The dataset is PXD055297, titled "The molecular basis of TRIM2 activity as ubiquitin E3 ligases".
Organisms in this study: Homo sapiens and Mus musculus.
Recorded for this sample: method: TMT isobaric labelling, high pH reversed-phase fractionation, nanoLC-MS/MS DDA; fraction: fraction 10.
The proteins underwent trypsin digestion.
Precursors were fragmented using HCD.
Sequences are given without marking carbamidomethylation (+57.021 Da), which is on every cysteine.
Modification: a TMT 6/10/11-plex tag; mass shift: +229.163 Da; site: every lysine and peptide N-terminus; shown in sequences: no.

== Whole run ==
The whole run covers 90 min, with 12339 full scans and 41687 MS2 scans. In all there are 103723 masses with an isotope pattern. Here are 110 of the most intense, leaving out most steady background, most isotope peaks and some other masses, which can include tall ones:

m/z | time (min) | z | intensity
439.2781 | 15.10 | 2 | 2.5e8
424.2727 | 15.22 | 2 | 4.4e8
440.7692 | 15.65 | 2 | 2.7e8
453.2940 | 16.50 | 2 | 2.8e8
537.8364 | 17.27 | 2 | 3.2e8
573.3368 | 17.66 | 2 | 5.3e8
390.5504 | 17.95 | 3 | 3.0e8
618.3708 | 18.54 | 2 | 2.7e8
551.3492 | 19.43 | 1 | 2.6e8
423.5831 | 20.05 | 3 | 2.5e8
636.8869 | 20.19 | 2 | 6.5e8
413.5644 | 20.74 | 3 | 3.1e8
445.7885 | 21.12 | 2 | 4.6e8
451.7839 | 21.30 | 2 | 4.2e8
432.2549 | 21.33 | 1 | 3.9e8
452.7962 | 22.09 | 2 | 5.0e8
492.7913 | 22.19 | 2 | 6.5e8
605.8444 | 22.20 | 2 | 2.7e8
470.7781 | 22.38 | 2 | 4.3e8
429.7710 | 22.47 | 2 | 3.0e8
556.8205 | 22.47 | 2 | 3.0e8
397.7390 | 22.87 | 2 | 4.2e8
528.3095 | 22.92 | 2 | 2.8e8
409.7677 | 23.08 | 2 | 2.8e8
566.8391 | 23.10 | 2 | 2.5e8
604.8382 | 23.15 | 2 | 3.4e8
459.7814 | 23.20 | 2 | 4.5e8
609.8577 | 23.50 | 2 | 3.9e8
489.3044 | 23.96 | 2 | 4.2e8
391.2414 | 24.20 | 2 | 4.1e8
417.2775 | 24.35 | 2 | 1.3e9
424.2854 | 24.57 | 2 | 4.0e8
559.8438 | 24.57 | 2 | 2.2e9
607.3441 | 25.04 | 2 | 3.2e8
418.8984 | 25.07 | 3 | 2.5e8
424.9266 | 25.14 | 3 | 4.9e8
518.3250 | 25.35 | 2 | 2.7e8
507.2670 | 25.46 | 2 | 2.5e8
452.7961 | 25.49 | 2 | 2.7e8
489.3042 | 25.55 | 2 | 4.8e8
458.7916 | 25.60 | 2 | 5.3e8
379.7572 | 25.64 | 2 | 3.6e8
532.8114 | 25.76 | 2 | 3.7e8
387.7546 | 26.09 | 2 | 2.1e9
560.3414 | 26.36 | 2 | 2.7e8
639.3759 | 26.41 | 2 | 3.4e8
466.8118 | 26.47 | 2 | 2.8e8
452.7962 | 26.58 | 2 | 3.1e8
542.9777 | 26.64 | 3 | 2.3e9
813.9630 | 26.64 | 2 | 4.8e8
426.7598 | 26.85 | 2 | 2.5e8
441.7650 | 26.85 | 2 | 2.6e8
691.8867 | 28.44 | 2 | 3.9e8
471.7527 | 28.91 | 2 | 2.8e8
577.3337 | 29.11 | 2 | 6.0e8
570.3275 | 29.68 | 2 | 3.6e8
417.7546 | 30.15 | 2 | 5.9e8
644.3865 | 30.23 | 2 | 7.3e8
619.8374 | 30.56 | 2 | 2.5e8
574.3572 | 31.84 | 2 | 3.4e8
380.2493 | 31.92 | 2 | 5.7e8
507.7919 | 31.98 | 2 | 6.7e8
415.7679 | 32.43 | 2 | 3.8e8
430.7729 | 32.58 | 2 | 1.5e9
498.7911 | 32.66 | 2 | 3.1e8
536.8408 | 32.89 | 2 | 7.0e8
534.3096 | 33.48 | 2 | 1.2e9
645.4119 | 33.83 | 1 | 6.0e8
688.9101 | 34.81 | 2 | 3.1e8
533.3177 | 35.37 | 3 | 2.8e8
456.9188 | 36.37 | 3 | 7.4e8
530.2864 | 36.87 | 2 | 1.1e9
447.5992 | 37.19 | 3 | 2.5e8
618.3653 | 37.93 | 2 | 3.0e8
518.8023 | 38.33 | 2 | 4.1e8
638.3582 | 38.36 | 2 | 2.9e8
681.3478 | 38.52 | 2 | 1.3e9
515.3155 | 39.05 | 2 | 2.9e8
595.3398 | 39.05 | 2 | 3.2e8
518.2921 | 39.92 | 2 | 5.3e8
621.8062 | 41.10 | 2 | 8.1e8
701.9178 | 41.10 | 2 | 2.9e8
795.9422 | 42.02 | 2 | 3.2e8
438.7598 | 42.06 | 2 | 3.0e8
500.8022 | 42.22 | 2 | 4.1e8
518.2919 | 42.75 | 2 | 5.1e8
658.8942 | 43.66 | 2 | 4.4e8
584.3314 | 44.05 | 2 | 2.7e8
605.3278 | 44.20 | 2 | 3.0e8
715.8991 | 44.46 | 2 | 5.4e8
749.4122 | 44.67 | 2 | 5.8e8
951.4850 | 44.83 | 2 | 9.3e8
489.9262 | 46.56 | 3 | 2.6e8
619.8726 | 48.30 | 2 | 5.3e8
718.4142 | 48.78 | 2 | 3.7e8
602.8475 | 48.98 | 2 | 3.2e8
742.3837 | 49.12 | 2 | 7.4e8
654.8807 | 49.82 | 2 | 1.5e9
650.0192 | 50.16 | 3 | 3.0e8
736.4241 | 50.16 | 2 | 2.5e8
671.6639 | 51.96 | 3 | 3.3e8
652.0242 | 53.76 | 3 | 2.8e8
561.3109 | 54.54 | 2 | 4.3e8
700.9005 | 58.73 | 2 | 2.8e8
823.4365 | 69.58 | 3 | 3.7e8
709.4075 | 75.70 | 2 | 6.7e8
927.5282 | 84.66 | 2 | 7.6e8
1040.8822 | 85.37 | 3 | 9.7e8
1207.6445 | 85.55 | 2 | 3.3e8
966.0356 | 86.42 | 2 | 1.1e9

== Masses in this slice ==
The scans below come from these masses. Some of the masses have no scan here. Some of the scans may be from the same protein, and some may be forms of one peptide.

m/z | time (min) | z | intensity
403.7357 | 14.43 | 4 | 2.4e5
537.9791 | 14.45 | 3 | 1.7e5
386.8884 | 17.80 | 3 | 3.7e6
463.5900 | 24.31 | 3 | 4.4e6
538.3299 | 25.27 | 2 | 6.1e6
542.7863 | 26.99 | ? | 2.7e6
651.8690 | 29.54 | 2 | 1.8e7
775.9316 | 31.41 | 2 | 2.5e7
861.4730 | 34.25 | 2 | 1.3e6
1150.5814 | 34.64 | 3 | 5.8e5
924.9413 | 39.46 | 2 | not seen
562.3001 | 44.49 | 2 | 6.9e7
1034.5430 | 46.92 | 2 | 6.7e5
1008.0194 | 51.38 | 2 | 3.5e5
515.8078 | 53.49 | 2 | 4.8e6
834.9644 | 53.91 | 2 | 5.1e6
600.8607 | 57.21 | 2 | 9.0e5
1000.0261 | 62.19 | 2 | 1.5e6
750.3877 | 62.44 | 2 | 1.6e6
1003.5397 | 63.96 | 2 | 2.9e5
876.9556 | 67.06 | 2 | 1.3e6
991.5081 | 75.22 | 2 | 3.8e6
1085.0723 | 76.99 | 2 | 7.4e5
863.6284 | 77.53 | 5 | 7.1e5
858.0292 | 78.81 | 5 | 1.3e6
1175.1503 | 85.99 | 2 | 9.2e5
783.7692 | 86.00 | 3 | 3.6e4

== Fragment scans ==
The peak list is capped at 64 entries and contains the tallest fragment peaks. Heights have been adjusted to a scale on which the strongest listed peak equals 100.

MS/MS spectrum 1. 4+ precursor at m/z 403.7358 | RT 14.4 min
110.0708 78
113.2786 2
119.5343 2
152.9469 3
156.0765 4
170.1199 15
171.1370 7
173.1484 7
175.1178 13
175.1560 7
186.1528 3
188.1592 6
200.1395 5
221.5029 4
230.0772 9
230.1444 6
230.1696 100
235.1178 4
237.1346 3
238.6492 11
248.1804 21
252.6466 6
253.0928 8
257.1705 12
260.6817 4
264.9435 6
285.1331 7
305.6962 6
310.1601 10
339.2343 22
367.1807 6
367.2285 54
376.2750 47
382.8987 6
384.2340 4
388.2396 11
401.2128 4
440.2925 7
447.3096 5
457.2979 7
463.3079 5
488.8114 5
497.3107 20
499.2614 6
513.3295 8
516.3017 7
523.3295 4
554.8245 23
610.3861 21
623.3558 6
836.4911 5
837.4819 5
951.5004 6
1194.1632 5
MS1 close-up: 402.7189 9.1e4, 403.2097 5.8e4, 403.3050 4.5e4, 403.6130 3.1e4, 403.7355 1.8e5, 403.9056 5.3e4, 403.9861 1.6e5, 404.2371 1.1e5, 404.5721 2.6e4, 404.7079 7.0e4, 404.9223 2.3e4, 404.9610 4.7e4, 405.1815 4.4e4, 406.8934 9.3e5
Explained peaks:
- 376.2750: y(1) +K
- 513.3295: y(2) +H
- 257.1705: y(2) 2+
- 610.3861: y(3) +P
- 305.6962: y(3) 2+
- 440.2925: y(5) 2+ +IR
- 497.3107: y(6) 2+ +N
- 554.8245: y(7) 2+ +D
- 623.3558: y(8) 2+ +H
- 367.2285: b(1) +H
- 252.6466: b(2) 2+ +H
- 310.1601: b(3) 2+ +D
- 367.1807: b(4) 2+ +N
- 339.2343: a(1)
- 230.0772: DN internal
- 235.1178: PH internal
- 253.0928: HD internal
- 384.2340: NIR internal
- 499.2614: DNIR internal
- 110.0708: imm. H
- 230.1696: intact tag
Best candidate: HHDNIRPHK
Confidence: confident
From: Zinc finger and BTB domain-containing protein 17 (Zbtb17, Q60821)

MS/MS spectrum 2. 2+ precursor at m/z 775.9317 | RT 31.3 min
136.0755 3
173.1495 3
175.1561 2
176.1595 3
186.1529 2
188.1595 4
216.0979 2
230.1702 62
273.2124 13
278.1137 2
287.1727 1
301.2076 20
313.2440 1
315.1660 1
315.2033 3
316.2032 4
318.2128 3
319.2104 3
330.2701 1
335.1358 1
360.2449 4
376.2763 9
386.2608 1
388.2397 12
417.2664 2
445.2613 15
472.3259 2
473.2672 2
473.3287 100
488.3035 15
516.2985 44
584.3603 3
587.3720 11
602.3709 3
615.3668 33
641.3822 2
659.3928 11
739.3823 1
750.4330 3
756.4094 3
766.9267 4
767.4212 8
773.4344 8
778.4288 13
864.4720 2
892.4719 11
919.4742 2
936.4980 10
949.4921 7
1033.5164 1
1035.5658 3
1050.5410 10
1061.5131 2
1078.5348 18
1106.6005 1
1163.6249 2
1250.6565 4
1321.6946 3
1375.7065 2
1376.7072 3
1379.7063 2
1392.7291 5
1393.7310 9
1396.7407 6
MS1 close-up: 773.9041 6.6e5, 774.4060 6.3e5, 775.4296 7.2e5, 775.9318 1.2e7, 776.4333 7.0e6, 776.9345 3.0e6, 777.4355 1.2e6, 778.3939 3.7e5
Explained peaks:
- 376.2763: y(1) +K
- 473.3287: y(2) +P
- 602.3709: y(3) +E
- 659.3928: y(4) +G
- 773.4344: y(5) +N
- 936.4980: y(6) +Y
- 1035.5658: y(7) +V
- 1106.6005: y(8) +A
- 1163.6249: y(9) +G
- 1250.6565: y(10) +S
- 301.2076: b(1) +A
- 388.2397: b(2) +S
- 445.2613: b(3) +G
- 516.2985: b(4) +A
- 615.3668: b(5) +V
- 778.4288: b(6) +Y
- 892.4719: b(7) +N
- 949.4921: b(8) +G
- 1078.5348: b(9) +E
- 584.3603: y(3)-H2O
- 641.3822: y(4)-H2O
- 756.4094: y(5)-NH3
- 919.4742: y(6)-NH3
- 1061.5131: b(9)-NH3
- 273.2124: a(1)
- 360.2449: a(2)
- 417.2664: a(3)
- 488.3035: a(4)
- 587.3720: a(5)
- 750.4330: a(6)
- 864.4720: a(7)
- 1050.5410: a(9)
- 766.9267: p-H2O 2+
- 767.4212: p-NH3 2+
- 216.0979: SGA internal
- 278.1137: YN internal
- 315.1660: SGAV internal
- 335.1358: YNG internal
- 136.0755: imm. Y
- 230.1702: intact tag
Best candidate: ASGAVYNGEPK
Confidence: confident
From: Sphingosine-1-phosphate lyase 1 (Sgpl1, Q8R0X7)

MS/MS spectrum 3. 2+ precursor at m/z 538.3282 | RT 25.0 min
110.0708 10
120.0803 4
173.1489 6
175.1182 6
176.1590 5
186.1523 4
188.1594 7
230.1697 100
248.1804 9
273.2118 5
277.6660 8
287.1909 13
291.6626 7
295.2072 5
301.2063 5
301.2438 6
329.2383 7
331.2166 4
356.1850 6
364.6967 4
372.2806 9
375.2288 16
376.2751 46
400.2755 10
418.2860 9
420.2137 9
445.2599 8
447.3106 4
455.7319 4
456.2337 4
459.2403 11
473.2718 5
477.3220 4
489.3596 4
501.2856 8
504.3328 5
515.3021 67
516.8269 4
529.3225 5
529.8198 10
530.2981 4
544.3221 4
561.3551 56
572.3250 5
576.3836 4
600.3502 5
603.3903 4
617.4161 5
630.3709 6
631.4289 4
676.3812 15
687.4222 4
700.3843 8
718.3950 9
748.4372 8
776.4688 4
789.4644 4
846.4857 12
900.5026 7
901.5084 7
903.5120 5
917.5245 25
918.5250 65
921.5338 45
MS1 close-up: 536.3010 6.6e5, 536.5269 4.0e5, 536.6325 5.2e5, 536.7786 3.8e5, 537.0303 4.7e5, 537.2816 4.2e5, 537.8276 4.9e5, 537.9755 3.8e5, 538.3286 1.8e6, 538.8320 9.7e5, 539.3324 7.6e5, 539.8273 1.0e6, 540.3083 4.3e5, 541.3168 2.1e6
Explained peaks:
- 376.2751: y(1) +K
- 504.3328: y(3) +AG
- 561.3551: y(4) +G
- 676.3812: y(5) +D
- 789.4644: y(6) +L
- 287.1909: b(1) +G
- 400.2755: b(2) +L
- 515.3021: b(3) +D
- 572.3250: b(4) +G
- 700.3843: b(6) +AG
- 372.2806: a(2)
- 529.3225: p-H2O 2+
- 529.8198: p-NH3 2+
- 230.1697: intact tag
Best candidate: GLDGAGK
Confidence: probable
From: ADP-ribosylation factor-like protein 1 (Arl1, P61211) (or a close relative)

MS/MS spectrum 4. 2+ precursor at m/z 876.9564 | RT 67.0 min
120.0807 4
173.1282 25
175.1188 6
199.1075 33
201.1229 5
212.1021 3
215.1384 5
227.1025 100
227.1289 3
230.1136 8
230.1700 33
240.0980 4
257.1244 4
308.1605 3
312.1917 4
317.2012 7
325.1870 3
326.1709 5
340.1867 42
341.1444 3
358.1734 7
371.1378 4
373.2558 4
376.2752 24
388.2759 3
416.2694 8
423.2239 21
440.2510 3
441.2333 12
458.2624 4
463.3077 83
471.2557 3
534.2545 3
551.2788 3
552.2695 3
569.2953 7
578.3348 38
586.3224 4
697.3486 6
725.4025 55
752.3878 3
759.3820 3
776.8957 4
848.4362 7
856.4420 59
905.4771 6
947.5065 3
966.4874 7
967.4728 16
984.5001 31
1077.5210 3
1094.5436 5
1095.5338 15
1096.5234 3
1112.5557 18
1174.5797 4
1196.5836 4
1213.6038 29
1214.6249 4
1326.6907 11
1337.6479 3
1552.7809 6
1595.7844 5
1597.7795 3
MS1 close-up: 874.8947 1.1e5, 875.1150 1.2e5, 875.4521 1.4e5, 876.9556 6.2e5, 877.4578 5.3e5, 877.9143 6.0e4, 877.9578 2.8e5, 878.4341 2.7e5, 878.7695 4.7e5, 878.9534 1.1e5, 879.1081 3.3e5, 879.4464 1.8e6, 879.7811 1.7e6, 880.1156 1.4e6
Explained peaks:
- 175.1188: y(1) +R
- 373.2558: y(3) +VV
- 905.4771: y(8)
- 1174.5797: y(11) +GPD
- 1337.6479: y(12) +Y
- 317.2012: b(1) +S
- 416.2694: b(2) +V
- 848.4362: b(6)
- 947.5065: b(7) +V
- 471.2557: y(4)-NH3
- 388.2759: a(2)
- 120.0807: imm. F
- 230.1700: intact tag
Best candidate: SVYGPDVFGNDVVR
Confidence: likely
From: B9 domain-containing protein 1 (B9d1, Q9R1S0), if the peptide is right

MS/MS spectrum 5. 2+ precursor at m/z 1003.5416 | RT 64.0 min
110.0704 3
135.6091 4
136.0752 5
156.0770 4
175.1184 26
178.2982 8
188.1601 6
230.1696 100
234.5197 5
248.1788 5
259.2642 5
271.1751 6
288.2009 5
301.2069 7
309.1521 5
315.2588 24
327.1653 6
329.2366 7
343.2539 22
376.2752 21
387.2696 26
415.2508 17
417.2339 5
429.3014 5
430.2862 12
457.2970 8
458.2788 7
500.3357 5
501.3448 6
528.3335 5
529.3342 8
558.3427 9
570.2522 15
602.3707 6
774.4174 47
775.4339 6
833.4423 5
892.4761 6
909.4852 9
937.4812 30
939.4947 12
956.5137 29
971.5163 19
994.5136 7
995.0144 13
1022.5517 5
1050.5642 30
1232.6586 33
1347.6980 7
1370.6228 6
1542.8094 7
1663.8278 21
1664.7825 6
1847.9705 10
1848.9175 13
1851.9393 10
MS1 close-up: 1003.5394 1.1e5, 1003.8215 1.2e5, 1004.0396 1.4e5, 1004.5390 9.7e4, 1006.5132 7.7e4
Explained peaks:
- 175.1184: y(1) +R
- 288.2009: y(2) +L
- 387.2696: y(3) +V
- 956.5137: y(8)
- 1232.6586: y(10) +YI
- 1347.6980: y(11) +N(deam)
- 1663.8278: y(14) +SQT
- 343.2539: b(1) +I
- 430.2862: b(2) +S
- 558.3427: b(3) +Q
- 774.4174: b(5) +TN(deam)
- 937.4812: b(6) +Y
- 1050.5642: b(7) +I
- 271.1751: y(2)-NH3
- 939.4947: y(8)-NH3
- 315.2588: a(1)
- 909.4852: a(6)
- 309.1521: PTQ-H2O internal
- 327.1653: PTQ internal
- 570.2522: PTQQD internal
- 136.0752: imm. Y
- 230.1696: intact tag
Best candidate: ISQTN(deam)YIPTQQDVLR
Confidence: confident
From: Guanine nucleotide-binding protein G(i) subunit alpha-3 (Gnai3, Q9DC51)

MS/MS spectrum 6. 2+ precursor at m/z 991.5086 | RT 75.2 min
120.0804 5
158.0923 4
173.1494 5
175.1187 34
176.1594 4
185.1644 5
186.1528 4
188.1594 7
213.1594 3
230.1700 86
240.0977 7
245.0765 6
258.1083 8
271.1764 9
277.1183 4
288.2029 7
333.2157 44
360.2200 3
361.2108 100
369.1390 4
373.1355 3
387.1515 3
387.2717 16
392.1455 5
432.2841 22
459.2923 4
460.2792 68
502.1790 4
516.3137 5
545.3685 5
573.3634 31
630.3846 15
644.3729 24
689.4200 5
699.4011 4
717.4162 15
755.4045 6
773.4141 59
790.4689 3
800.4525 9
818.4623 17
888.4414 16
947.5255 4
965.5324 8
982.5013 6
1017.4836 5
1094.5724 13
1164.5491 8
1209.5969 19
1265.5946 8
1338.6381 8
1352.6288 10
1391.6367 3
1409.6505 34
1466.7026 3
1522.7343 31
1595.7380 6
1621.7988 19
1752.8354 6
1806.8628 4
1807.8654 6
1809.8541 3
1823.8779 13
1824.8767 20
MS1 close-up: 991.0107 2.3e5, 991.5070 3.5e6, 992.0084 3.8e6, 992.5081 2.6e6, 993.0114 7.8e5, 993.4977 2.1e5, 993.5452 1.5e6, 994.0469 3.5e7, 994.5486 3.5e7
Explained peaks:
- 175.1187: y(1) +R
- 288.2029: y(2) +I
- 387.2717: y(3) +V
- 516.3137: y(4) +E
- 644.3729: y(5) +Q
- 773.4141: y(6) +E
- 888.4414: y(7) +D
- 1017.4836: y(8) +E
- 1164.5491: y(9) +F
- 1265.5946: y(10) +T
- 1352.6288: y(11) +S
- 1409.6505: y(12) +G
- 1522.7343: y(13) +L
- 1621.7988: y(14) +V
- 361.2108: b(1) +M
- 460.2792: b(2) +V
- 573.3634: b(3) +L
- 630.3846: b(4) +G
- 717.4162: b(5) +S
- 818.4623: b(6) +T
- 965.5324: b(7) +F
- 1094.5724: b(8) +E
- 1209.5969: b(9) +D
- 1338.6381: b(10) +E
- 1466.7026: b(11) +Q
- 1595.7380: b(12) +E
- 158.0923: y(1)-NH3
- 271.1764: y(2)-NH3
- 755.4045: y(6)-H2O
- 1391.6367: y(12)-H2O
- 699.4011: b(5)-H2O
- 800.4525: b(6)-H2O
- 947.5255: b(7)-H2O
- 333.2157: a(1)
- 432.2841: a(2)
- 545.3685: a(3)
- 689.4200: a(5)
- 790.4689: a(6)
- 982.5013: p-H2O 2+
- 185.1644: VL-CO internal
- 213.1594: VL internal
- 240.0977: EQ-H2O internal
- 245.0765: ED internal
- 258.1083: EQ internal
- 277.1183: FE internal
- 369.1390: EQE-H2O internal
- 373.1355: DEQ internal
- 387.1515: EQE internal
- 392.1455: FED internal
- 502.1790: EDEQ internal
- 120.0804: imm. F
- 230.1700: intact tag
Best candidate: MVLGSTFEDEQEVIR
Confidence: confident
From: Cytochrome P450 20A1 (Cyp20a1, Q8BKE6)

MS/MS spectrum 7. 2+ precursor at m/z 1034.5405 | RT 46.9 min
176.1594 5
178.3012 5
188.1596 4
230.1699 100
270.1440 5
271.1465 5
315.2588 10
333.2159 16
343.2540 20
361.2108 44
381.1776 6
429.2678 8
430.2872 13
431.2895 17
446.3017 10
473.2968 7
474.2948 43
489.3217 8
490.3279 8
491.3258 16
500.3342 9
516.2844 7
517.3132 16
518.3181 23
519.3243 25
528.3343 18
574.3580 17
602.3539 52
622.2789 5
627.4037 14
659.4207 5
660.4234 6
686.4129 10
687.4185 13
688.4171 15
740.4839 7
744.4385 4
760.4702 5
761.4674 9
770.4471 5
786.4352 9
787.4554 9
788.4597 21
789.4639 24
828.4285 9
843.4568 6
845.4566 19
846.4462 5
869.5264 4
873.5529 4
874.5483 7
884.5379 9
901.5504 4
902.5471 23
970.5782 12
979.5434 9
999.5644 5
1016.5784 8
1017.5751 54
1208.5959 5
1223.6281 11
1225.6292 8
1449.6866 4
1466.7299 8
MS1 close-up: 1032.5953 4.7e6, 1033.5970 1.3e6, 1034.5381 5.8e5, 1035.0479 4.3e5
Explained peaks:
- 845.4566: y(5)
- 1225.6292: y(9)
- 1466.7299: y(12) +PSG
- 361.2108: b(1) +M
- 474.2948: b(2) +L
- 602.3539: b(3) +Q
- 786.4352: b(5) +PS
- 843.4568: b(6) +G
- 1223.6281: b(10)
- 828.4285: y(5)-NH3
- 1208.5959: y(9)-NH3
- 333.2159: a(1)
- 446.3017: a(2)
- 574.3580: a(3)
- 381.1776: PPAD internal
- 230.1699: intact tag
Best candidate: MLQPSGPPADKPEEN
Confidence: probable
From: Splicing factor 3B subunit 5 (Sf3b5, Q923D4)

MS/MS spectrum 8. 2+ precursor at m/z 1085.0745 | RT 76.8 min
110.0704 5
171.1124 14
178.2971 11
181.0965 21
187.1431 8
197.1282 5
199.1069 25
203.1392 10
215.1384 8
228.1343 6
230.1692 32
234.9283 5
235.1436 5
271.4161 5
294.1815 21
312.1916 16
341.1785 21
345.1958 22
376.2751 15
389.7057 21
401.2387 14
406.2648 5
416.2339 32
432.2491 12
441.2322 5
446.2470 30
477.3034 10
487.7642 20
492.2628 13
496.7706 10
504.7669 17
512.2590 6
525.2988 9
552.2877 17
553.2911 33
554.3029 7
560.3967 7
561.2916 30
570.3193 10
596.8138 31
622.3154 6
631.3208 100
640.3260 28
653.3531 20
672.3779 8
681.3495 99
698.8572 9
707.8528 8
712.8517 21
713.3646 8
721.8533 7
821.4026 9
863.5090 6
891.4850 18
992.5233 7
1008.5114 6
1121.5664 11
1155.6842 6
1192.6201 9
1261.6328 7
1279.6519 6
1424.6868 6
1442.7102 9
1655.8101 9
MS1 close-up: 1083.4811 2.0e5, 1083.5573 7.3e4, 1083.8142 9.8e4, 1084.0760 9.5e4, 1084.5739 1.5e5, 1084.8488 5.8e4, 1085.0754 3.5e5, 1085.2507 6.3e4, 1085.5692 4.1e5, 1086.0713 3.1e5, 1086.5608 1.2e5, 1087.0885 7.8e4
Explained peaks:
- 203.1392: y(2) +IA
- 401.2387: y(4) +PT
- 416.2339: b(2) +AD
- 553.2911: b(3) +H
- 681.3495: b(4) +Q
- 891.4850: b(6) +PL
- 992.5233: b(7) +T
- 1121.5664: b(8) +E
- 1192.6201: b(9) +A
- 596.8138: b(9) 2+
- 1279.6519: b(10) +S
- 640.3260: b(10) 2+
- 1442.7102: b(11) +Y
- 721.8533: b(11) 2+
- 1655.8101: b(13) +VN
- 1261.6328: b(10)-H2O
- 631.3208: b(10)-H2O 2+
- 1424.6868: b(11)-H2O
- 712.8517: b(11)-H2O 2+
- 525.2988: a(3)
- 653.3531: a(4)
- 171.1124: PT-CO internal
- 181.0965: PT-H2O internal
- 187.1431: LT-CO internal
- 197.1282: LT-H2O internal
- 199.1069: PT internal
- 215.1384: LT internal
- 228.1343: NL internal
- 294.1815: PLT-H2O internal
- 312.1916: PLT internal
- 441.2322: PLTE internal
- 110.0704: imm. H
- 230.1692: intact tag
Best candidate: ADHQPLTEASYVNLPTIA
Confidence: confident
From: Small ribosomal subunit protein uS2 (Rpsa, P14206) (or a close relative)

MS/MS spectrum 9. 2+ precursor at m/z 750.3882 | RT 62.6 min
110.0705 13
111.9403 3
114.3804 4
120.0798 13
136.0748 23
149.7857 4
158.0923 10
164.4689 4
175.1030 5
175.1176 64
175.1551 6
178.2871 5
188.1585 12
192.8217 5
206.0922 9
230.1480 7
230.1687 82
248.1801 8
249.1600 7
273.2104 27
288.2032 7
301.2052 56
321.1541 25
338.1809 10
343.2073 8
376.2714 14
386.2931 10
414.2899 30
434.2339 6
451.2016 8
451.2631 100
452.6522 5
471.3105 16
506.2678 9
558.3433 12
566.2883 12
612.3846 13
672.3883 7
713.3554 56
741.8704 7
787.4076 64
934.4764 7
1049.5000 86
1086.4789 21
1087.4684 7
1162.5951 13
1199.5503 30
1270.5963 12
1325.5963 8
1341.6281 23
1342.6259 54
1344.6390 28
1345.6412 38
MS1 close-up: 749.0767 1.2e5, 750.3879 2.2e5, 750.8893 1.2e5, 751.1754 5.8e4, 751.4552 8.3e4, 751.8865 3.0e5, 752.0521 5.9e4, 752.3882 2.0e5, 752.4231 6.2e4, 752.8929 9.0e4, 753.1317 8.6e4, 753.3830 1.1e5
Explained peaks:
- 175.1176: y(1) +R
- 338.1809: y(2) +Y
- 451.2631: y(3) +I
- 566.2883: y(4) +D
- 713.3554: y(5) +F
- 1086.4789: y(9)
- 1199.5503: y(10) +L
- 301.2052: b(1) +A
- 414.2899: b(2) +L
- 471.3105: b(3) +G
- 558.3433: b(4) +S
- 672.3883: b(5) +N
- 787.4076: b(6) +D
- 934.4764: b(7) +F
- 1049.5000: b(8) +D
- 1162.5951: b(9) +I
- 158.0923: y(1)-NH3
- 321.1541: y(2)-NH3
- 434.2339: y(3)-NH3
- 273.2104: a(1)
- 386.2931: a(2)
- 741.8704: p-NH3 2+
- 120.0798: imm. F
- 136.0748: imm. Y
- 230.1687: intact tag
Best candidate: ALGSNDFDIYR
Confidence: confident
From: Sphingosine-1-phosphate lyase 1 (Sgpl1, Q8R0X7)

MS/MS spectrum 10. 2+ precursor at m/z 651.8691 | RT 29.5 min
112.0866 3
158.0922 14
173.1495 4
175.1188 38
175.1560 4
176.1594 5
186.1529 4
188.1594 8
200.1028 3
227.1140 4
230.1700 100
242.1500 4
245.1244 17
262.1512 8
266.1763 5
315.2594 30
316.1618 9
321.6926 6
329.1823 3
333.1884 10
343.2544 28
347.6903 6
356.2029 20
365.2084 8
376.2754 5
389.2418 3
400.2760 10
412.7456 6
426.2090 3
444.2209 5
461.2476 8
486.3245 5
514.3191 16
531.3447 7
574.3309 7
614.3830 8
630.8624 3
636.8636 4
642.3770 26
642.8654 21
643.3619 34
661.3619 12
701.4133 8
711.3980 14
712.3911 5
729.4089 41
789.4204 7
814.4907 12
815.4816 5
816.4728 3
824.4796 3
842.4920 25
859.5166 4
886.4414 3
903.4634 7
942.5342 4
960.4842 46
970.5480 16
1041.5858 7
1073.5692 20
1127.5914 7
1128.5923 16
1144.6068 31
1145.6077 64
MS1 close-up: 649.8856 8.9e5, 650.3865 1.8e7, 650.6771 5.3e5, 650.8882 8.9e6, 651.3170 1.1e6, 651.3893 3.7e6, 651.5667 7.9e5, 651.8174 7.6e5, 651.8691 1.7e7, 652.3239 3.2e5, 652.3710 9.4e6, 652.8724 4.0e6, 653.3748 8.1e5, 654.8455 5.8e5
Explained peaks:
- 175.1188: y(1) +R
- 262.1512: y(2) +S
- 333.1884: y(3) +A
- 461.2476: y(4) +Q
- 574.3309: y(5) +L
- 661.3619: y(6) +S
- 789.4204: y(7) +Q
- 903.4634: y(8) +N
- 960.4842: y(9) +G
- 343.2544: b(1) +L
- 400.2760: b(2) +G
- 514.3191: b(3) +N
- 642.3770: b(4) +Q
- 729.4089: b(5) +S
- 842.4920: b(6) +L
- 970.5480: b(7) +Q
- 1041.5858: b(8) +A
- 158.0922: y(1)-NH3
- 245.1244: y(2)-NH3
- 316.1618: y(3)-NH3
- 444.2209: y(4)-NH3
- 886.4414: y(8)-NH3
- 711.3980: b(5)-H2O
- 824.4796: b(6)-H2O
- 315.2594: a(1)
- 486.3245: a(3)
- 614.3830: a(4)
- 701.4133: a(5)
- 642.8654: p-H2O 2+
- 643.3619: p-NH3 2+
- 200.1028: QA internal
- 242.1500: LQ internal
- 329.1823: QSL internal
- 112.0866: imm. R-NH3
- 230.1700: intact tag
Best candidate: LGNQSLQASR
Confidence: confident
From: Ras-related protein Rab-31 (Rab31, Q921E2)

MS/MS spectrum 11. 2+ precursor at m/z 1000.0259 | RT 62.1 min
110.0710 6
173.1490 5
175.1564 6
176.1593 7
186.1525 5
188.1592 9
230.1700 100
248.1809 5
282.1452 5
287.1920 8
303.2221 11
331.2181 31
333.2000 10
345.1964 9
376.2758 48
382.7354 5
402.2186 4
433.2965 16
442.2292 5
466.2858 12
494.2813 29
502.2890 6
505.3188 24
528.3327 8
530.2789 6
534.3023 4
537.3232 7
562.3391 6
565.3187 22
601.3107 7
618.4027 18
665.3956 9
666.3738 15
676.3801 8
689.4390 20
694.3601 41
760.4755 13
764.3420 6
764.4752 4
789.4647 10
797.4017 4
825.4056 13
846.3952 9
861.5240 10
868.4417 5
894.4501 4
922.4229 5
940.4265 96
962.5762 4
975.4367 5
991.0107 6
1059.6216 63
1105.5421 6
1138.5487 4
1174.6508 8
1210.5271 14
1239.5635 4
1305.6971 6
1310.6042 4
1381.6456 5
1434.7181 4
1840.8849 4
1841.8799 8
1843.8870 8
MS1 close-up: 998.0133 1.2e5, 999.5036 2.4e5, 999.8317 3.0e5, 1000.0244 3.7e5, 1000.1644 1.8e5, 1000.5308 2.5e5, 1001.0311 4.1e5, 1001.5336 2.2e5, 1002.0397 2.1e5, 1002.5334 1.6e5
Explained peaks:
- 376.2758: y(1) +K
- 505.3188: y(2) +E
- 618.4027: y(3) +L
- 689.4390: y(4) +A
- 760.4755: y(5) +A
- 861.5240: y(6) +T
- 962.5762: y(7) +T
- 1059.6216: y(8) +P
- 1174.6508: y(9) +D
- 1305.6971: y(10) +M
- 331.2181: b(1) +T
- 494.2813: b(2) +Y
- 565.3187: b(3) +A
- 694.3601: b(4) +E
- 825.4056: b(5) +M
- 940.4265: b(6) +D
- 1310.6042: b(10)
- 1381.6456: b(11) +A
- 922.4229: b(6)-H2O
- 303.2221: a(1)
- 466.2858: a(2)
- 537.3232: a(3)
- 797.4017: a(5)
- 442.2292: PTTAA internal
- 230.1700: intact tag
Best candidate: TYAEMDPTTAALEK
Confidence: confident
From: Histone acetyltransferase KAT8 (Kat8, Q9D1P2)
Further peaks fit a co-eluting peptide: LGQHVVGM(ox)APLSVGSLDDEPGGETETR, 3+, precursor 999.50. Ions: b(3) 528.3327, b(4) 665.3956, y(8) 846.3952, y(9) 975.4367

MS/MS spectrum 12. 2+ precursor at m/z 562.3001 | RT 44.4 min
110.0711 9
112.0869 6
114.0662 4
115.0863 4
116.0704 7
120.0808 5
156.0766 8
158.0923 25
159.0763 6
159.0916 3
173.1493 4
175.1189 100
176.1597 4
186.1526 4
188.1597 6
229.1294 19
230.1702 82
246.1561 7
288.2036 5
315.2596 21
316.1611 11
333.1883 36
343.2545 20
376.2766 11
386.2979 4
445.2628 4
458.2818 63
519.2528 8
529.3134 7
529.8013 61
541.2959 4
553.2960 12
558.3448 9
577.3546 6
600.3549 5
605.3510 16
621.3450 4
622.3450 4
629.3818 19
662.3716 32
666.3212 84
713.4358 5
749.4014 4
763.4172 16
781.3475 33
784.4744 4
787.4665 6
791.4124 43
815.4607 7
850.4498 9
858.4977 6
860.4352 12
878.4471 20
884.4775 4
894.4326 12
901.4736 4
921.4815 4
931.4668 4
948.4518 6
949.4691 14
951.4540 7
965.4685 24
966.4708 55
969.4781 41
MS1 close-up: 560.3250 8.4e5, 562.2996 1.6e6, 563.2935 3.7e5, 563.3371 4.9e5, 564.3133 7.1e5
Explained peaks:
- 175.1189: y(1) +R
- 246.1561: y(2) +A
- 333.1883: y(3) +S
- 519.2528: y(5) +GE
- 666.3212: y(6) +F
- 781.3475: y(7) +D
- 343.2545: b(1) +I
- 458.2818: b(2) +D
- 605.3510: b(3) +F
- 662.3716: b(4) +G
- 791.4124: b(5) +E
- 878.4471: b(6) +S
- 158.0923: y(1)-NH3
- 229.1294: y(2)-NH3
- 316.1611: y(3)-NH3
- 860.4352: b(6)-H2O
- 931.4668: b(7)-H2O
- 315.2596: a(1)
- 577.3546: a(3)
- 763.4172: a(5)
- 850.4498: a(6)
- 553.2960: p-H2O 2+
- 159.0763: SA internal
- 112.0869: imm. R-NH3
- 120.0808: imm. F
- 230.1702: intact tag
Best candidate: IDFGESAR
Confidence: confident
From: Guanine nucleotide-binding protein G(i) subunit alpha-3 (Gnai3, Q9DC51)

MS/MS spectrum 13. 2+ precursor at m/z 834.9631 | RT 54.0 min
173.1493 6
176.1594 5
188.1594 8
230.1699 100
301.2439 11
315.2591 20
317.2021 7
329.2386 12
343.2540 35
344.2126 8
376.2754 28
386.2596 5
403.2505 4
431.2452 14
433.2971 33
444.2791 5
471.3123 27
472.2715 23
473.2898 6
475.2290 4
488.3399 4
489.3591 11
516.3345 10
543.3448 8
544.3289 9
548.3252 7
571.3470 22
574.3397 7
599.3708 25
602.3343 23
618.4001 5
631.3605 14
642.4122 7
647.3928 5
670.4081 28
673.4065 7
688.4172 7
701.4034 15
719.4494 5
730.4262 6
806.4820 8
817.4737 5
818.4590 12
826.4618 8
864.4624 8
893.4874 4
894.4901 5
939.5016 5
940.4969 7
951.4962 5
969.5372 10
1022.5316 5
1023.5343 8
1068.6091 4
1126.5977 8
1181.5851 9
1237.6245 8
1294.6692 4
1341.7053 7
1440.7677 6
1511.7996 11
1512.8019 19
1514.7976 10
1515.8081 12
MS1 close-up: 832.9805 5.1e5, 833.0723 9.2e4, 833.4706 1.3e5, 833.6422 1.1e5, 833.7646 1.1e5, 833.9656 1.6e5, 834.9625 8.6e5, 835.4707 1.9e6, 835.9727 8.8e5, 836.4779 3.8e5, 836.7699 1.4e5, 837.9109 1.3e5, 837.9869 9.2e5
Explained peaks:
- 376.2754: y(1) +K
- 433.2971: y(2) +G
- 548.3252: y(3) +D
- 647.3928: y(4) +V
- 939.5016: y(6) +YE
- 317.2021: b(1) +S
- 431.2452: b(2) +N
- 544.3289: b(3) +I
- 631.3605: b(4) +S
- 730.4262: b(5) +V
- 893.4874: b(6) +Y
- 1022.5316: b(7) +E
- 403.2505: a(2)
- 516.3345: a(3)
- 230.1699: intact tag
Best candidate: SNISVYEVDGK
Confidence: confident
From: Histone acetyltransferase KAT8 (Kat8, Q9D1P2)

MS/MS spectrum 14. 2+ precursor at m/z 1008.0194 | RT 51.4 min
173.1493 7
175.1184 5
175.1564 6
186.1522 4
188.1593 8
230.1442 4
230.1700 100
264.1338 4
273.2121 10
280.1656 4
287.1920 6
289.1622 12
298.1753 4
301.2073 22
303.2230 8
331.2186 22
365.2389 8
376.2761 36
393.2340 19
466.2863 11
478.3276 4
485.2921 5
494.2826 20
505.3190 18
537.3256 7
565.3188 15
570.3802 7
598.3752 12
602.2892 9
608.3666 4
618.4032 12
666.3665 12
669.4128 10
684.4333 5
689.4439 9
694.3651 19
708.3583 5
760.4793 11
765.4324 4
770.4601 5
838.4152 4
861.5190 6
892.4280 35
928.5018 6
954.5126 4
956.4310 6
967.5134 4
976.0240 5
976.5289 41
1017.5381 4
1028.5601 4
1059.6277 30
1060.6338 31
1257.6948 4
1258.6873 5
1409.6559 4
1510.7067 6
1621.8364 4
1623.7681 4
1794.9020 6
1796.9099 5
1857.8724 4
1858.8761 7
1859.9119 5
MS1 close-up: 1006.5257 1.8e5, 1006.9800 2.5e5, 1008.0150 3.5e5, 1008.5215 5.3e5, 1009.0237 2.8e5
Relative to scan 11, the neutral mass is about 15.99 Da heavier. The peaks in common include that scan's b(4), y(1), y(2), y(3), y(4), y(5), y(6) and y(8). Moved by the same mass: that scan's b(6) to 956.4310.
Explained peaks:
- 376.2761: y(1) +K
- 505.3190: y(2) +E
- 618.4032: y(3) +L
- 689.4439: y(4) +A
- 760.4793: y(5) +A
- 861.5190: y(6) +T
- 1059.6277: y(8) +PT
- 331.2186: b(1) +T
- 494.2826: b(2) +Y
- 565.3188: b(3) +A
- 694.3651: b(4) +E
- 956.4310: b(6) +M(ox)D
- 1257.6948: y(10)-CH4SO
- 892.4280: b(6)-CH4SO
- 303.2230: a(1)
- 466.2863: a(2)
- 537.3256: a(3)
- 666.3665: a(4)
- 976.0240: p-CH4SO 2+
- 230.1700: intact tag
- 1060.6338: y(8) isotope
- 1258.6873: y(10)-CH4SO isotope
Best candidate: TYAEM(ox)DPTTAALEK
Confidence: confident
From: Histone acetyltransferase KAT8 (Kat8, Q9D1P2)

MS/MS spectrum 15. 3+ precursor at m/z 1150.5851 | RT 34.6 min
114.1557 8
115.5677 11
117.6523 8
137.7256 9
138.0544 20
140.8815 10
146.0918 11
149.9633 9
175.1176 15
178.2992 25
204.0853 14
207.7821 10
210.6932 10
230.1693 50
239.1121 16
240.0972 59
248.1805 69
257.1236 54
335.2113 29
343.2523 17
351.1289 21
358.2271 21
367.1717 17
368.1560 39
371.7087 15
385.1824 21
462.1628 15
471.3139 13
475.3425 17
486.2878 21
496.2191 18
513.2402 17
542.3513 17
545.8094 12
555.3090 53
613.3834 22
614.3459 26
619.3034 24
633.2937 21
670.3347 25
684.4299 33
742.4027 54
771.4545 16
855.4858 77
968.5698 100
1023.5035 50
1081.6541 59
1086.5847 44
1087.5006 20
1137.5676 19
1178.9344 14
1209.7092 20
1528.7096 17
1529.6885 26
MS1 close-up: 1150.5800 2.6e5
Explained peaks: none made
Best candidate: none found

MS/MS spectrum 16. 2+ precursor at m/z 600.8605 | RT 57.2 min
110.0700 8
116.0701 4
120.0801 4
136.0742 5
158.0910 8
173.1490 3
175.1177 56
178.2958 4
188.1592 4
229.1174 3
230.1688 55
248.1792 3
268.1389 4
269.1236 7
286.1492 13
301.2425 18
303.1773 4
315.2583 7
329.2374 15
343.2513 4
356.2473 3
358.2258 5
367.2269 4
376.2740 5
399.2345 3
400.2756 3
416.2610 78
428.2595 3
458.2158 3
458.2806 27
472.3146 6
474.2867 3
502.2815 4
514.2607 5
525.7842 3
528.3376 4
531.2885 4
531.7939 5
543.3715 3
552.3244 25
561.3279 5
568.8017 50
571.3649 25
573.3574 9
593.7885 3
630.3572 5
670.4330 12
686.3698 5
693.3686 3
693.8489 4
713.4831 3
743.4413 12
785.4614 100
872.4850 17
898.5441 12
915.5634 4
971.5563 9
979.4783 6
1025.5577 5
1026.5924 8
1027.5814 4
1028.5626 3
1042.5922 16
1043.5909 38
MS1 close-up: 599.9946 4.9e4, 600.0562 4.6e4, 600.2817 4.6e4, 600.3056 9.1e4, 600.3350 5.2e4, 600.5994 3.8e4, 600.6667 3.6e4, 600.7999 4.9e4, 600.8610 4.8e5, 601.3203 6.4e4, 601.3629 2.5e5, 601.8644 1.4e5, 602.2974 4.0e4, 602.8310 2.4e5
Explained peaks:
- 175.1177: y(1) +R
- 303.1773: y(2) +Q
- 416.2610: y(3) +I
- 531.2885: y(4) +D
- 630.3572: y(5) +V
- 743.4413: y(6) +L
- 872.4850: y(7) +E
- 329.2374: b(1) +V
- 458.2806: b(2) +E
- 571.3649: b(3) +L
- 670.4330: b(4) +V
- 785.4614: b(5) +D
- 898.5441: b(6) +I
- 158.0910: y(1)-NH3
- 286.1492: y(2)-NH3
- 399.2345: y(3)-NH3
- 514.2607: y(4)-NH3
- 301.2425: a(1)
- 543.3715: a(3)
- 229.1174: DI internal
- 230.1688: intact tag
Best candidate: VELVDIQR
Confidence: confident
From: SH2B adapter protein 2 (Sh2b2, Q9JID9)

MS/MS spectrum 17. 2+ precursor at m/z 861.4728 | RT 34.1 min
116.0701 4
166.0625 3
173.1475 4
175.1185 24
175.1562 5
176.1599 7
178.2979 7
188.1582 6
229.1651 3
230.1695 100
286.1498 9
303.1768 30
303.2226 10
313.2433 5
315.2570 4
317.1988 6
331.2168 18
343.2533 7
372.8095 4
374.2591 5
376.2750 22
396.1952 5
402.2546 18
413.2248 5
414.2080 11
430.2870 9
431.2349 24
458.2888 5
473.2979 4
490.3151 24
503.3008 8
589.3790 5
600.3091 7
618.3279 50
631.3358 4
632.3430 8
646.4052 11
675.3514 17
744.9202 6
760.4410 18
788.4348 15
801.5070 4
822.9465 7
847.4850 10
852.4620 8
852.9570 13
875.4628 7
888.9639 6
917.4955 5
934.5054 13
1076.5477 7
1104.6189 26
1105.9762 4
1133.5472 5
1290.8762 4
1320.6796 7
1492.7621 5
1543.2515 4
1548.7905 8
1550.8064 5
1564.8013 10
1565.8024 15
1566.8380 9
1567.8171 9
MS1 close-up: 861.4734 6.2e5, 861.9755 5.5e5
Explained peaks:
- 376.2750: y(1) +K
- 490.3151: y(2) +N
- 589.3790: y(3) +V
- 646.4052: y(4) +G
- 760.4410: y(5) +N
- 847.4850: y(6) +S
- 934.5054: y(7) +S
- 1104.6189: y(9) +GI
- 1320.6796: y(11) +TN(deam)
- 331.2168: b(1) +T
- 402.2546: b(2) +A
- 503.3008: b(3) +T
- 618.3279: b(4) +N(deam)
- 675.3514: b(5) +G
- 788.4348: b(6) +I
- 875.4628: b(7) +S
- 1076.5477: b(9) +SN
- 1133.5472: b(10) +G
- 473.2979: y(2)-NH3
- 917.4955: y(7)-NH3
- 600.3091: b(4)-H2O
- 303.2226: a(1)
- 374.2591: a(2)
- 852.4620: p-H2O 2+
- 852.9570: p-NH3 2+
- 230.1695: intact tag
Best candidate: TATN(deam)GISSNGVNK
Confidence: confident
From: Very long chain fatty acid elongase 4 (Elovl4, Q9EQC4)

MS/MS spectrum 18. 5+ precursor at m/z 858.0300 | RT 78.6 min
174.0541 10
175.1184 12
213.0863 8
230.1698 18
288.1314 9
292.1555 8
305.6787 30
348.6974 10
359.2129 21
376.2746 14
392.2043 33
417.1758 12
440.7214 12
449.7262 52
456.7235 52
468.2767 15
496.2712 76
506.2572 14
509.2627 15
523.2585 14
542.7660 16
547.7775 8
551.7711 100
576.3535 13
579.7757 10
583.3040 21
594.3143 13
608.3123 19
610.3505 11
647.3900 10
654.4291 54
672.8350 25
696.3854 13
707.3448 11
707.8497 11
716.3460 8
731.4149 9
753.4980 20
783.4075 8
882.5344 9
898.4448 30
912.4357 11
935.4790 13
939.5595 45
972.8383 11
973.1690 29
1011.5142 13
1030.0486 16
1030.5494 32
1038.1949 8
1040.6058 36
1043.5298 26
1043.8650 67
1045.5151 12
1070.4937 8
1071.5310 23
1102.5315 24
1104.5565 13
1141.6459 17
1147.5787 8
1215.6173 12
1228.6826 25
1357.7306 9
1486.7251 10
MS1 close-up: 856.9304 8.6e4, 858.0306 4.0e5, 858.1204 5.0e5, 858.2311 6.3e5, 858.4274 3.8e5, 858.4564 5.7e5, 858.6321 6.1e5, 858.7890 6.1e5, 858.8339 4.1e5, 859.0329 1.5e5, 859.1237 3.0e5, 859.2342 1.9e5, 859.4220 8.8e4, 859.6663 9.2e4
Explained peaks:
- 376.2746: y(1) +K
- 576.3535: y(3) +AE
- 647.3900: y(4) +A
- 731.4149: y(9) 2+
- 1030.0486: y(14) 2+
- 972.8383: y(20) 3+
- 1043.5298: y(22) 3+ +PD
- 359.2129: b(1) +E
- 496.2712: b(2) +H
- 392.2043: b(4) 2+ +PW(kyn)
- 912.4357: b(5) +E
- 456.7235: b(5) 2+
- 1011.5142: b(6) +V
- 506.2572: b(6) 2+
- 579.7757: b(7) 2+ +M(ox)
- 468.2767: a(2)
- 417.1758: PW(kyn)E internal
- 230.1698: intact tag
- 973.1690: y(20) 3+ isotope
- 1030.5494: y(14) 2+ isotope
- 1043.8650: y(22) 3+ isotope
Best candidate: EHPW(kyn)EVM(ox)PDLYFYRDPEEIEKEEQAAAEK
Confidence: possible
From: Small ribosomal subunit protein uS2 (Rpsa, P14206) (or a close relative), if the peptide is right

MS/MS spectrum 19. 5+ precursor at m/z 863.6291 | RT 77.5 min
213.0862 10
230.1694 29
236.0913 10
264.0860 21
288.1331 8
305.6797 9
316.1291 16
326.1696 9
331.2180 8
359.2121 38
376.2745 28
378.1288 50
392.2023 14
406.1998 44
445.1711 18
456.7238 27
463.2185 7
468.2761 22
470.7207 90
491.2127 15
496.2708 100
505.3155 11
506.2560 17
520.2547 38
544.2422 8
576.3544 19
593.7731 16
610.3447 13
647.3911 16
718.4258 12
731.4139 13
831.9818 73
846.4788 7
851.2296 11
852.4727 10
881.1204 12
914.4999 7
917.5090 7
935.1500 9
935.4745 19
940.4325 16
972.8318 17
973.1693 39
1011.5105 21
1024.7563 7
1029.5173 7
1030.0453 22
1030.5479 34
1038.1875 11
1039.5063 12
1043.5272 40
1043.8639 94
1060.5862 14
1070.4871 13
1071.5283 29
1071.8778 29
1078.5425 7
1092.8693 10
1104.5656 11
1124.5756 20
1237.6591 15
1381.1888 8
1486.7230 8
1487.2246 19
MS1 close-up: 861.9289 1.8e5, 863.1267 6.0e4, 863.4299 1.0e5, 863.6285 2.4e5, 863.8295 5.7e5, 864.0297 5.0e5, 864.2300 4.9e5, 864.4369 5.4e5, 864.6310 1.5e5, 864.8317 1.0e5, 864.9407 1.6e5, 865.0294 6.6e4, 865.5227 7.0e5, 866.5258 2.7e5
Explained peaks:
- 376.2745: y(1) +K
- 505.3155: y(2) +E
- 576.3544: y(3) +A
- 647.3911: y(4) +A
- 718.4258: y(5) +A
- 846.4788: y(6) +Q
- 1104.5656: y(8) +EE
- 731.4139: y(9) 2+ +K
- 852.4727: y(11) 2+ +IE
- 1030.0453: y(14) 2+ +PEE
- 935.1500: y(19) 3+
- 972.8318: y(20) 3+ +L
- 1043.5272: y(22) 3+ +PD
- 359.2121: b(1) +E
- 496.2708: b(2) +H
- 406.1998: b(4) 2+ +PW(diox)
- 940.4325: b(5) +E
- 470.7207: b(5) 2+
- 1039.5063: b(6) +V
- 520.2547: b(6) 2+
- 593.7731: b(7) 2+ +M(ox)
- 1078.5425: y(15)-H2O 2+
- 331.2180: a(1)
- 468.2761: a(2)
- 1011.5105: a(6)
- 213.0862: PD internal
- 288.1331: PW(diox)-CO internal
- 316.1291: PW(diox) internal
- 326.1696: PDL internal
- 445.1711: PW(diox)E internal
- 544.2422: PW(diox)EV internal
- 230.1694: intact tag
- 973.1693: y(20) 3+ isotope
- 1030.5479: y(14) 2+ isotope
- 1043.8639: y(22) 3+ isotope
Best candidate: EHPW(diox)EVM(ox)PDLYFYRDPEEIEKEEQAAAEK
Confidence: probable
From: Small ribosomal subunit protein uS2 (Rpsa, P14206) (or a close relative)

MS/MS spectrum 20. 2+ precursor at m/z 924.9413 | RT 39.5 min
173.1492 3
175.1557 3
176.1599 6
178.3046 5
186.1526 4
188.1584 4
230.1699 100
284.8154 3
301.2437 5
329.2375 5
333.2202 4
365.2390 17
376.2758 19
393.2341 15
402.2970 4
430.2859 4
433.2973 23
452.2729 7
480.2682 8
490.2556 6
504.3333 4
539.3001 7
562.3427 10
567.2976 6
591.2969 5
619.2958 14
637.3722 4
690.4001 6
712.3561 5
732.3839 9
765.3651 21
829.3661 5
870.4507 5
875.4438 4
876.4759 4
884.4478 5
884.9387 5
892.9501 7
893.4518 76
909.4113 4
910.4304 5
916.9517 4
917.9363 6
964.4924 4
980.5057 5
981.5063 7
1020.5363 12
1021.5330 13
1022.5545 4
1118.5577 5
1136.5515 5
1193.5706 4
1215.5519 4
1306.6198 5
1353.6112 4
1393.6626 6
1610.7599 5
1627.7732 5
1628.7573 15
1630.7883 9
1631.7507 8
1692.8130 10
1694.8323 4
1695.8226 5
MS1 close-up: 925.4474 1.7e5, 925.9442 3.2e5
Explained peaks:
- 376.2758: y(1) +K
- 433.2973: y(2) +G
- 562.3427: y(3) +E
- 690.4001: y(4) +Q
- 876.4759: y(5) +W
- 1020.5363: y(7) +GS
- 393.2341: b(1) +Y
- 480.2682: b(2) +S
- 567.2976: b(3) +S
- 829.3661: b(5) +M(ox)D
- 765.3651: b(5)-CH4SO
- 909.4113: b(7)-CH4SO
- 365.2390: a(1)
- 452.2729: a(2)
- 539.3001: a(3)
- 892.9501: p-CH4SO 2+
- 230.1699: intact tag
- 1021.5330: y(7) isotope
Best candidate: YSSM(ox)DGSWQEGK
Confidence: confident
From: Sphingosine-1-phosphate lyase 1 (Sgpl1, Q8R0X7)

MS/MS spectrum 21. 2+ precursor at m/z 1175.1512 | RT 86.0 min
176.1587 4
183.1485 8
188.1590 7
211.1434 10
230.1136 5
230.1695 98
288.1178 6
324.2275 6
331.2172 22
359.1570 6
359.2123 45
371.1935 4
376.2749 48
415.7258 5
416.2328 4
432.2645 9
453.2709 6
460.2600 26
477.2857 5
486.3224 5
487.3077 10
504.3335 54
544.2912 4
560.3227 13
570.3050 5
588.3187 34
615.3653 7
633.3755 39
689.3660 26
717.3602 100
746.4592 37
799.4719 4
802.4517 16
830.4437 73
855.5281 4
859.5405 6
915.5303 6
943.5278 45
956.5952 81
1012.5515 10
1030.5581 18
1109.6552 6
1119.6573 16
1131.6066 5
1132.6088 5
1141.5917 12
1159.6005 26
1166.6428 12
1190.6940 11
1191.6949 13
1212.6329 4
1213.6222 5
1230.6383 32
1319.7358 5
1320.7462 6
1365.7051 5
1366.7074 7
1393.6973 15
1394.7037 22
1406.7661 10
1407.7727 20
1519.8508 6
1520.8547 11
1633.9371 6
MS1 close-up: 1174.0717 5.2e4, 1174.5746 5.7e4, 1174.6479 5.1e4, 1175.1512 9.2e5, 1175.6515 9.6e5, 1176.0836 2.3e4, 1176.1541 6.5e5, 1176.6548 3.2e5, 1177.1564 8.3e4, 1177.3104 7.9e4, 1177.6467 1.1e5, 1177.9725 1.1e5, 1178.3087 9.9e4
Explained peaks:
- 376.2749: y(1) +K
- 504.3335: y(2) +Q
- 633.3755: y(3) +E
- 746.4592: y(4) +L
- 859.5405: y(5) +I
- 956.5952: y(6) +P
- 1119.6573: y(7) +Y
- 1190.6940: y(8) +A
- 1319.7358: y(9) +E
- 1406.7661: y(10) +S
- 1519.8508: y(11) +L
- 359.2123: b(1) +E
- 460.2600: b(2) +T
- 588.3187: b(3) +Q
- 717.3602: b(4) +E
- 830.4437: b(5) +L
- 943.5278: b(6) +L
- 1030.5581: b(7) +S
- 1159.6005: b(8) +E
- 1230.6383: b(9) +A
- 1393.6973: b(10) +Y
- 486.3224: y(2)-H2O
- 487.3077: y(2)-NH3
- 615.3653: y(3)-H2O
- 570.3050: b(3)-H2O
- 1012.5515: b(7)-H2O
- 1141.5917: b(8)-H2O
- 1212.6329: b(9)-H2O
- 1213.6222: b(9)-NH3
- 331.2172: a(1)
- 432.2645: a(2)
- 560.3227: a(3)
- 689.3660: a(4)
- 802.4517: a(5)
- 915.5303: a(6)
- 1131.6066: a(8)
- 1365.7051: a(10)
- 1166.6428: p-NH3 2+
- 183.1485: PI-CO internal
- 211.1434: PI internal
- 230.1136: TQ internal
- 288.1178: SEA internal
- 324.2275: PIL internal
- 359.1570: TQE internal
- 371.1935: QEL internal
- 453.2709: PILE internal
- 230.1695: intact tag
- 1132.6088: a(8) isotope
- 1191.6949: y(8) isotope
- 1320.7462: y(9) isotope
- 1366.7074: a(10) isotope
- 1394.7037: b(10) isotope
Best candidate: ETQELLSEAYPILEQK
Confidence: confident
From: Vezatin (Vezt, Q3ZK22)

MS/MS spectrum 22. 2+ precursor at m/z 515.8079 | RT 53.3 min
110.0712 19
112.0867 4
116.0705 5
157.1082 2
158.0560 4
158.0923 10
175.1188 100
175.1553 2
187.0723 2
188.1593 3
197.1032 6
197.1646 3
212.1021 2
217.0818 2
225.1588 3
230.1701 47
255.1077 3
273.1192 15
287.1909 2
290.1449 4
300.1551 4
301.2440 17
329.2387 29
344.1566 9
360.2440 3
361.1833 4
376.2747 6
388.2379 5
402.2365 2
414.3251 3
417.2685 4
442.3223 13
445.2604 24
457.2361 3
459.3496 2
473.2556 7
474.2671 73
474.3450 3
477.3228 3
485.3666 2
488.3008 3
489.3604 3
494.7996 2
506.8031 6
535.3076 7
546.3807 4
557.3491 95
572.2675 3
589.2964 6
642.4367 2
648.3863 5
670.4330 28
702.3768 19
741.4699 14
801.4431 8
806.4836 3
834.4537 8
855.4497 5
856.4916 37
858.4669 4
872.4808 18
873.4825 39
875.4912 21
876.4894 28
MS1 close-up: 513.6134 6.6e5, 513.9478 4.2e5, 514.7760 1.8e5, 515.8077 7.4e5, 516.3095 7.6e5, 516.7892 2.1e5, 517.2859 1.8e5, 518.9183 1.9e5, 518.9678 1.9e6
Explained peaks:
- 175.1188: y(1) +R
- 290.1449: y(2) +D
- 361.1833: y(3) +A
- 474.2671: y(4) +L
- 589.2964: y(5) +D
- 702.3768: y(6) +L
- 329.2387: b(1) +V
- 442.3223: b(2) +L
- 557.3491: b(3) +D
- 670.4330: b(4) +L
- 741.4699: b(5) +A
- 856.4916: b(6) +D
- 157.1082: y(1)-H2O
- 158.0923: y(1)-NH3
- 273.1192: y(2)-NH3
- 344.1566: y(3)-NH3
- 457.2361: y(4)-NH3
- 572.2675: y(5)-NH3
- 301.2440: a(1)
- 414.3251: a(2)
- 642.4367: a(4)
- 506.8031: p-H2O 2+
- 187.0723: AD internal
- 300.1551: DLA internal
- 112.0867: imm. R-NH3
- 230.1701: intact tag
Best candidate: VLDLADR
Confidence: confident
From: E3 ubiquitin-protein ligase MARCHF5 (Marchf5, Q3KNM2)

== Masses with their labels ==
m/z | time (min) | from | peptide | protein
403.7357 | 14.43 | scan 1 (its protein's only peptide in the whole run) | HHDNIRPHK | Zbtb17 (rests on one peptide)
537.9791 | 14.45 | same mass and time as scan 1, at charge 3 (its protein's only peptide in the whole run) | HHDNIRPHK | Zbtb17 (rests on one peptide)
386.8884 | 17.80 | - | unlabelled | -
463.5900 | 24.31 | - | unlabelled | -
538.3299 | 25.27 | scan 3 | GLDGAGK | Arl1 (or a close relative)
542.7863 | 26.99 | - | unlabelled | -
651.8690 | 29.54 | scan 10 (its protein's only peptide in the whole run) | LGNQSLQASR | Rab31 (rests on one peptide)
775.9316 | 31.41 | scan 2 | ASGAVYNGEPK | Sgpl1
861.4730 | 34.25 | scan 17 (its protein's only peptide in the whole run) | TATN(deam)GISSNGVNK | Elovl4 (rests on one peptide)
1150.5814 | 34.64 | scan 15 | unlabelled | -
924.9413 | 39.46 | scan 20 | YSSM(ox)DGSWQEGK | Sgpl1
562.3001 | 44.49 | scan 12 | IDFGESAR | Gnai3
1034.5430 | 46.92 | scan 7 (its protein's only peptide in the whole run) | MLQPSGPPADKPEEN | Sf3b5 (rests on one peptide)
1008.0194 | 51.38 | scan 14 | TYAEM(ox)DPTTAALEK | Kat8
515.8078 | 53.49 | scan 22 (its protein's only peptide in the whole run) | VLDLADR | Marchf5 (rests on one peptide)
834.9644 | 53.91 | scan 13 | SNISVYEVDGK | Kat8
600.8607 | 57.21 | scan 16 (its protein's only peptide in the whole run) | VELVDIQR | Sh2b2 (rests on one peptide)
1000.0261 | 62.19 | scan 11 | TYAEMDPTTAALEK | Kat8
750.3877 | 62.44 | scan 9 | ALGSNDFDIYR | Sgpl1
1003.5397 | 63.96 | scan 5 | ISQTN(deam)YIPTQQDVLR | Gnai3
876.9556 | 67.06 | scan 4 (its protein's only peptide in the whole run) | SVYGPDVFGNDVVR (uncertain) | B9d1, if the peptide is right (rests on one peptide)
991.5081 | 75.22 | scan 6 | MVLGSTFEDEQEVIR | Cyp20a1
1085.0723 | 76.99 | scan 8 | ADHQPLTEASYVNLPTIA | Rpsa (or a close relative)
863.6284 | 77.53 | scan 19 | EHPW(diox)EVM(ox)PDLYFYRDPEEIEKEEQAAAEK | Rpsa (or a close relative)
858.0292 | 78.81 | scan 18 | EHPW(kyn)EVM(ox)PDLYFYRDPEEIEKEEQAAAEK (only a guess) | Rpsa (or a close relative), if the peptide is right
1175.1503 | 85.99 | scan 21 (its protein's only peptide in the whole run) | ETQELLSEAYPILEQK | Vezt (rests on one peptide)
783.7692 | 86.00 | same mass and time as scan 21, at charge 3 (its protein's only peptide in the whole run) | ETQELLSEAYPILEQK | Vezt (rests on one peptide)

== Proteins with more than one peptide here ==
- Scans 2, 9 and 20: 3 peptides of Sphingosine-1-phosphate lyase 1 (Sgpl1, Q8R0X7). These scans cover residues 133-155 and 452-462 of its 568 residues.
- Scans 5 and 12: 2 peptides of Guanine nucleotide-binding protein G(i) subunit alpha-3 (Gnai3, Q9DC51). These scans cover residues 93-100 and 162-176 of its 354 residues.
- Scans 8 and 19: 2 peptides of Small ribosomal subunit protein uS2 (Rpsa, P14206). These scans cover residues 129-146 and 192-220 of its 295 residues. Each could also come from a close relative. Scan 18 may belong here too.
- Scans 11, 13 and 14: 2 peptides of Histone acetyltransferase KAT8 (Kat8, Q9D1P2). These scans cover residues 155-168 and 244-254 of its 458 residues.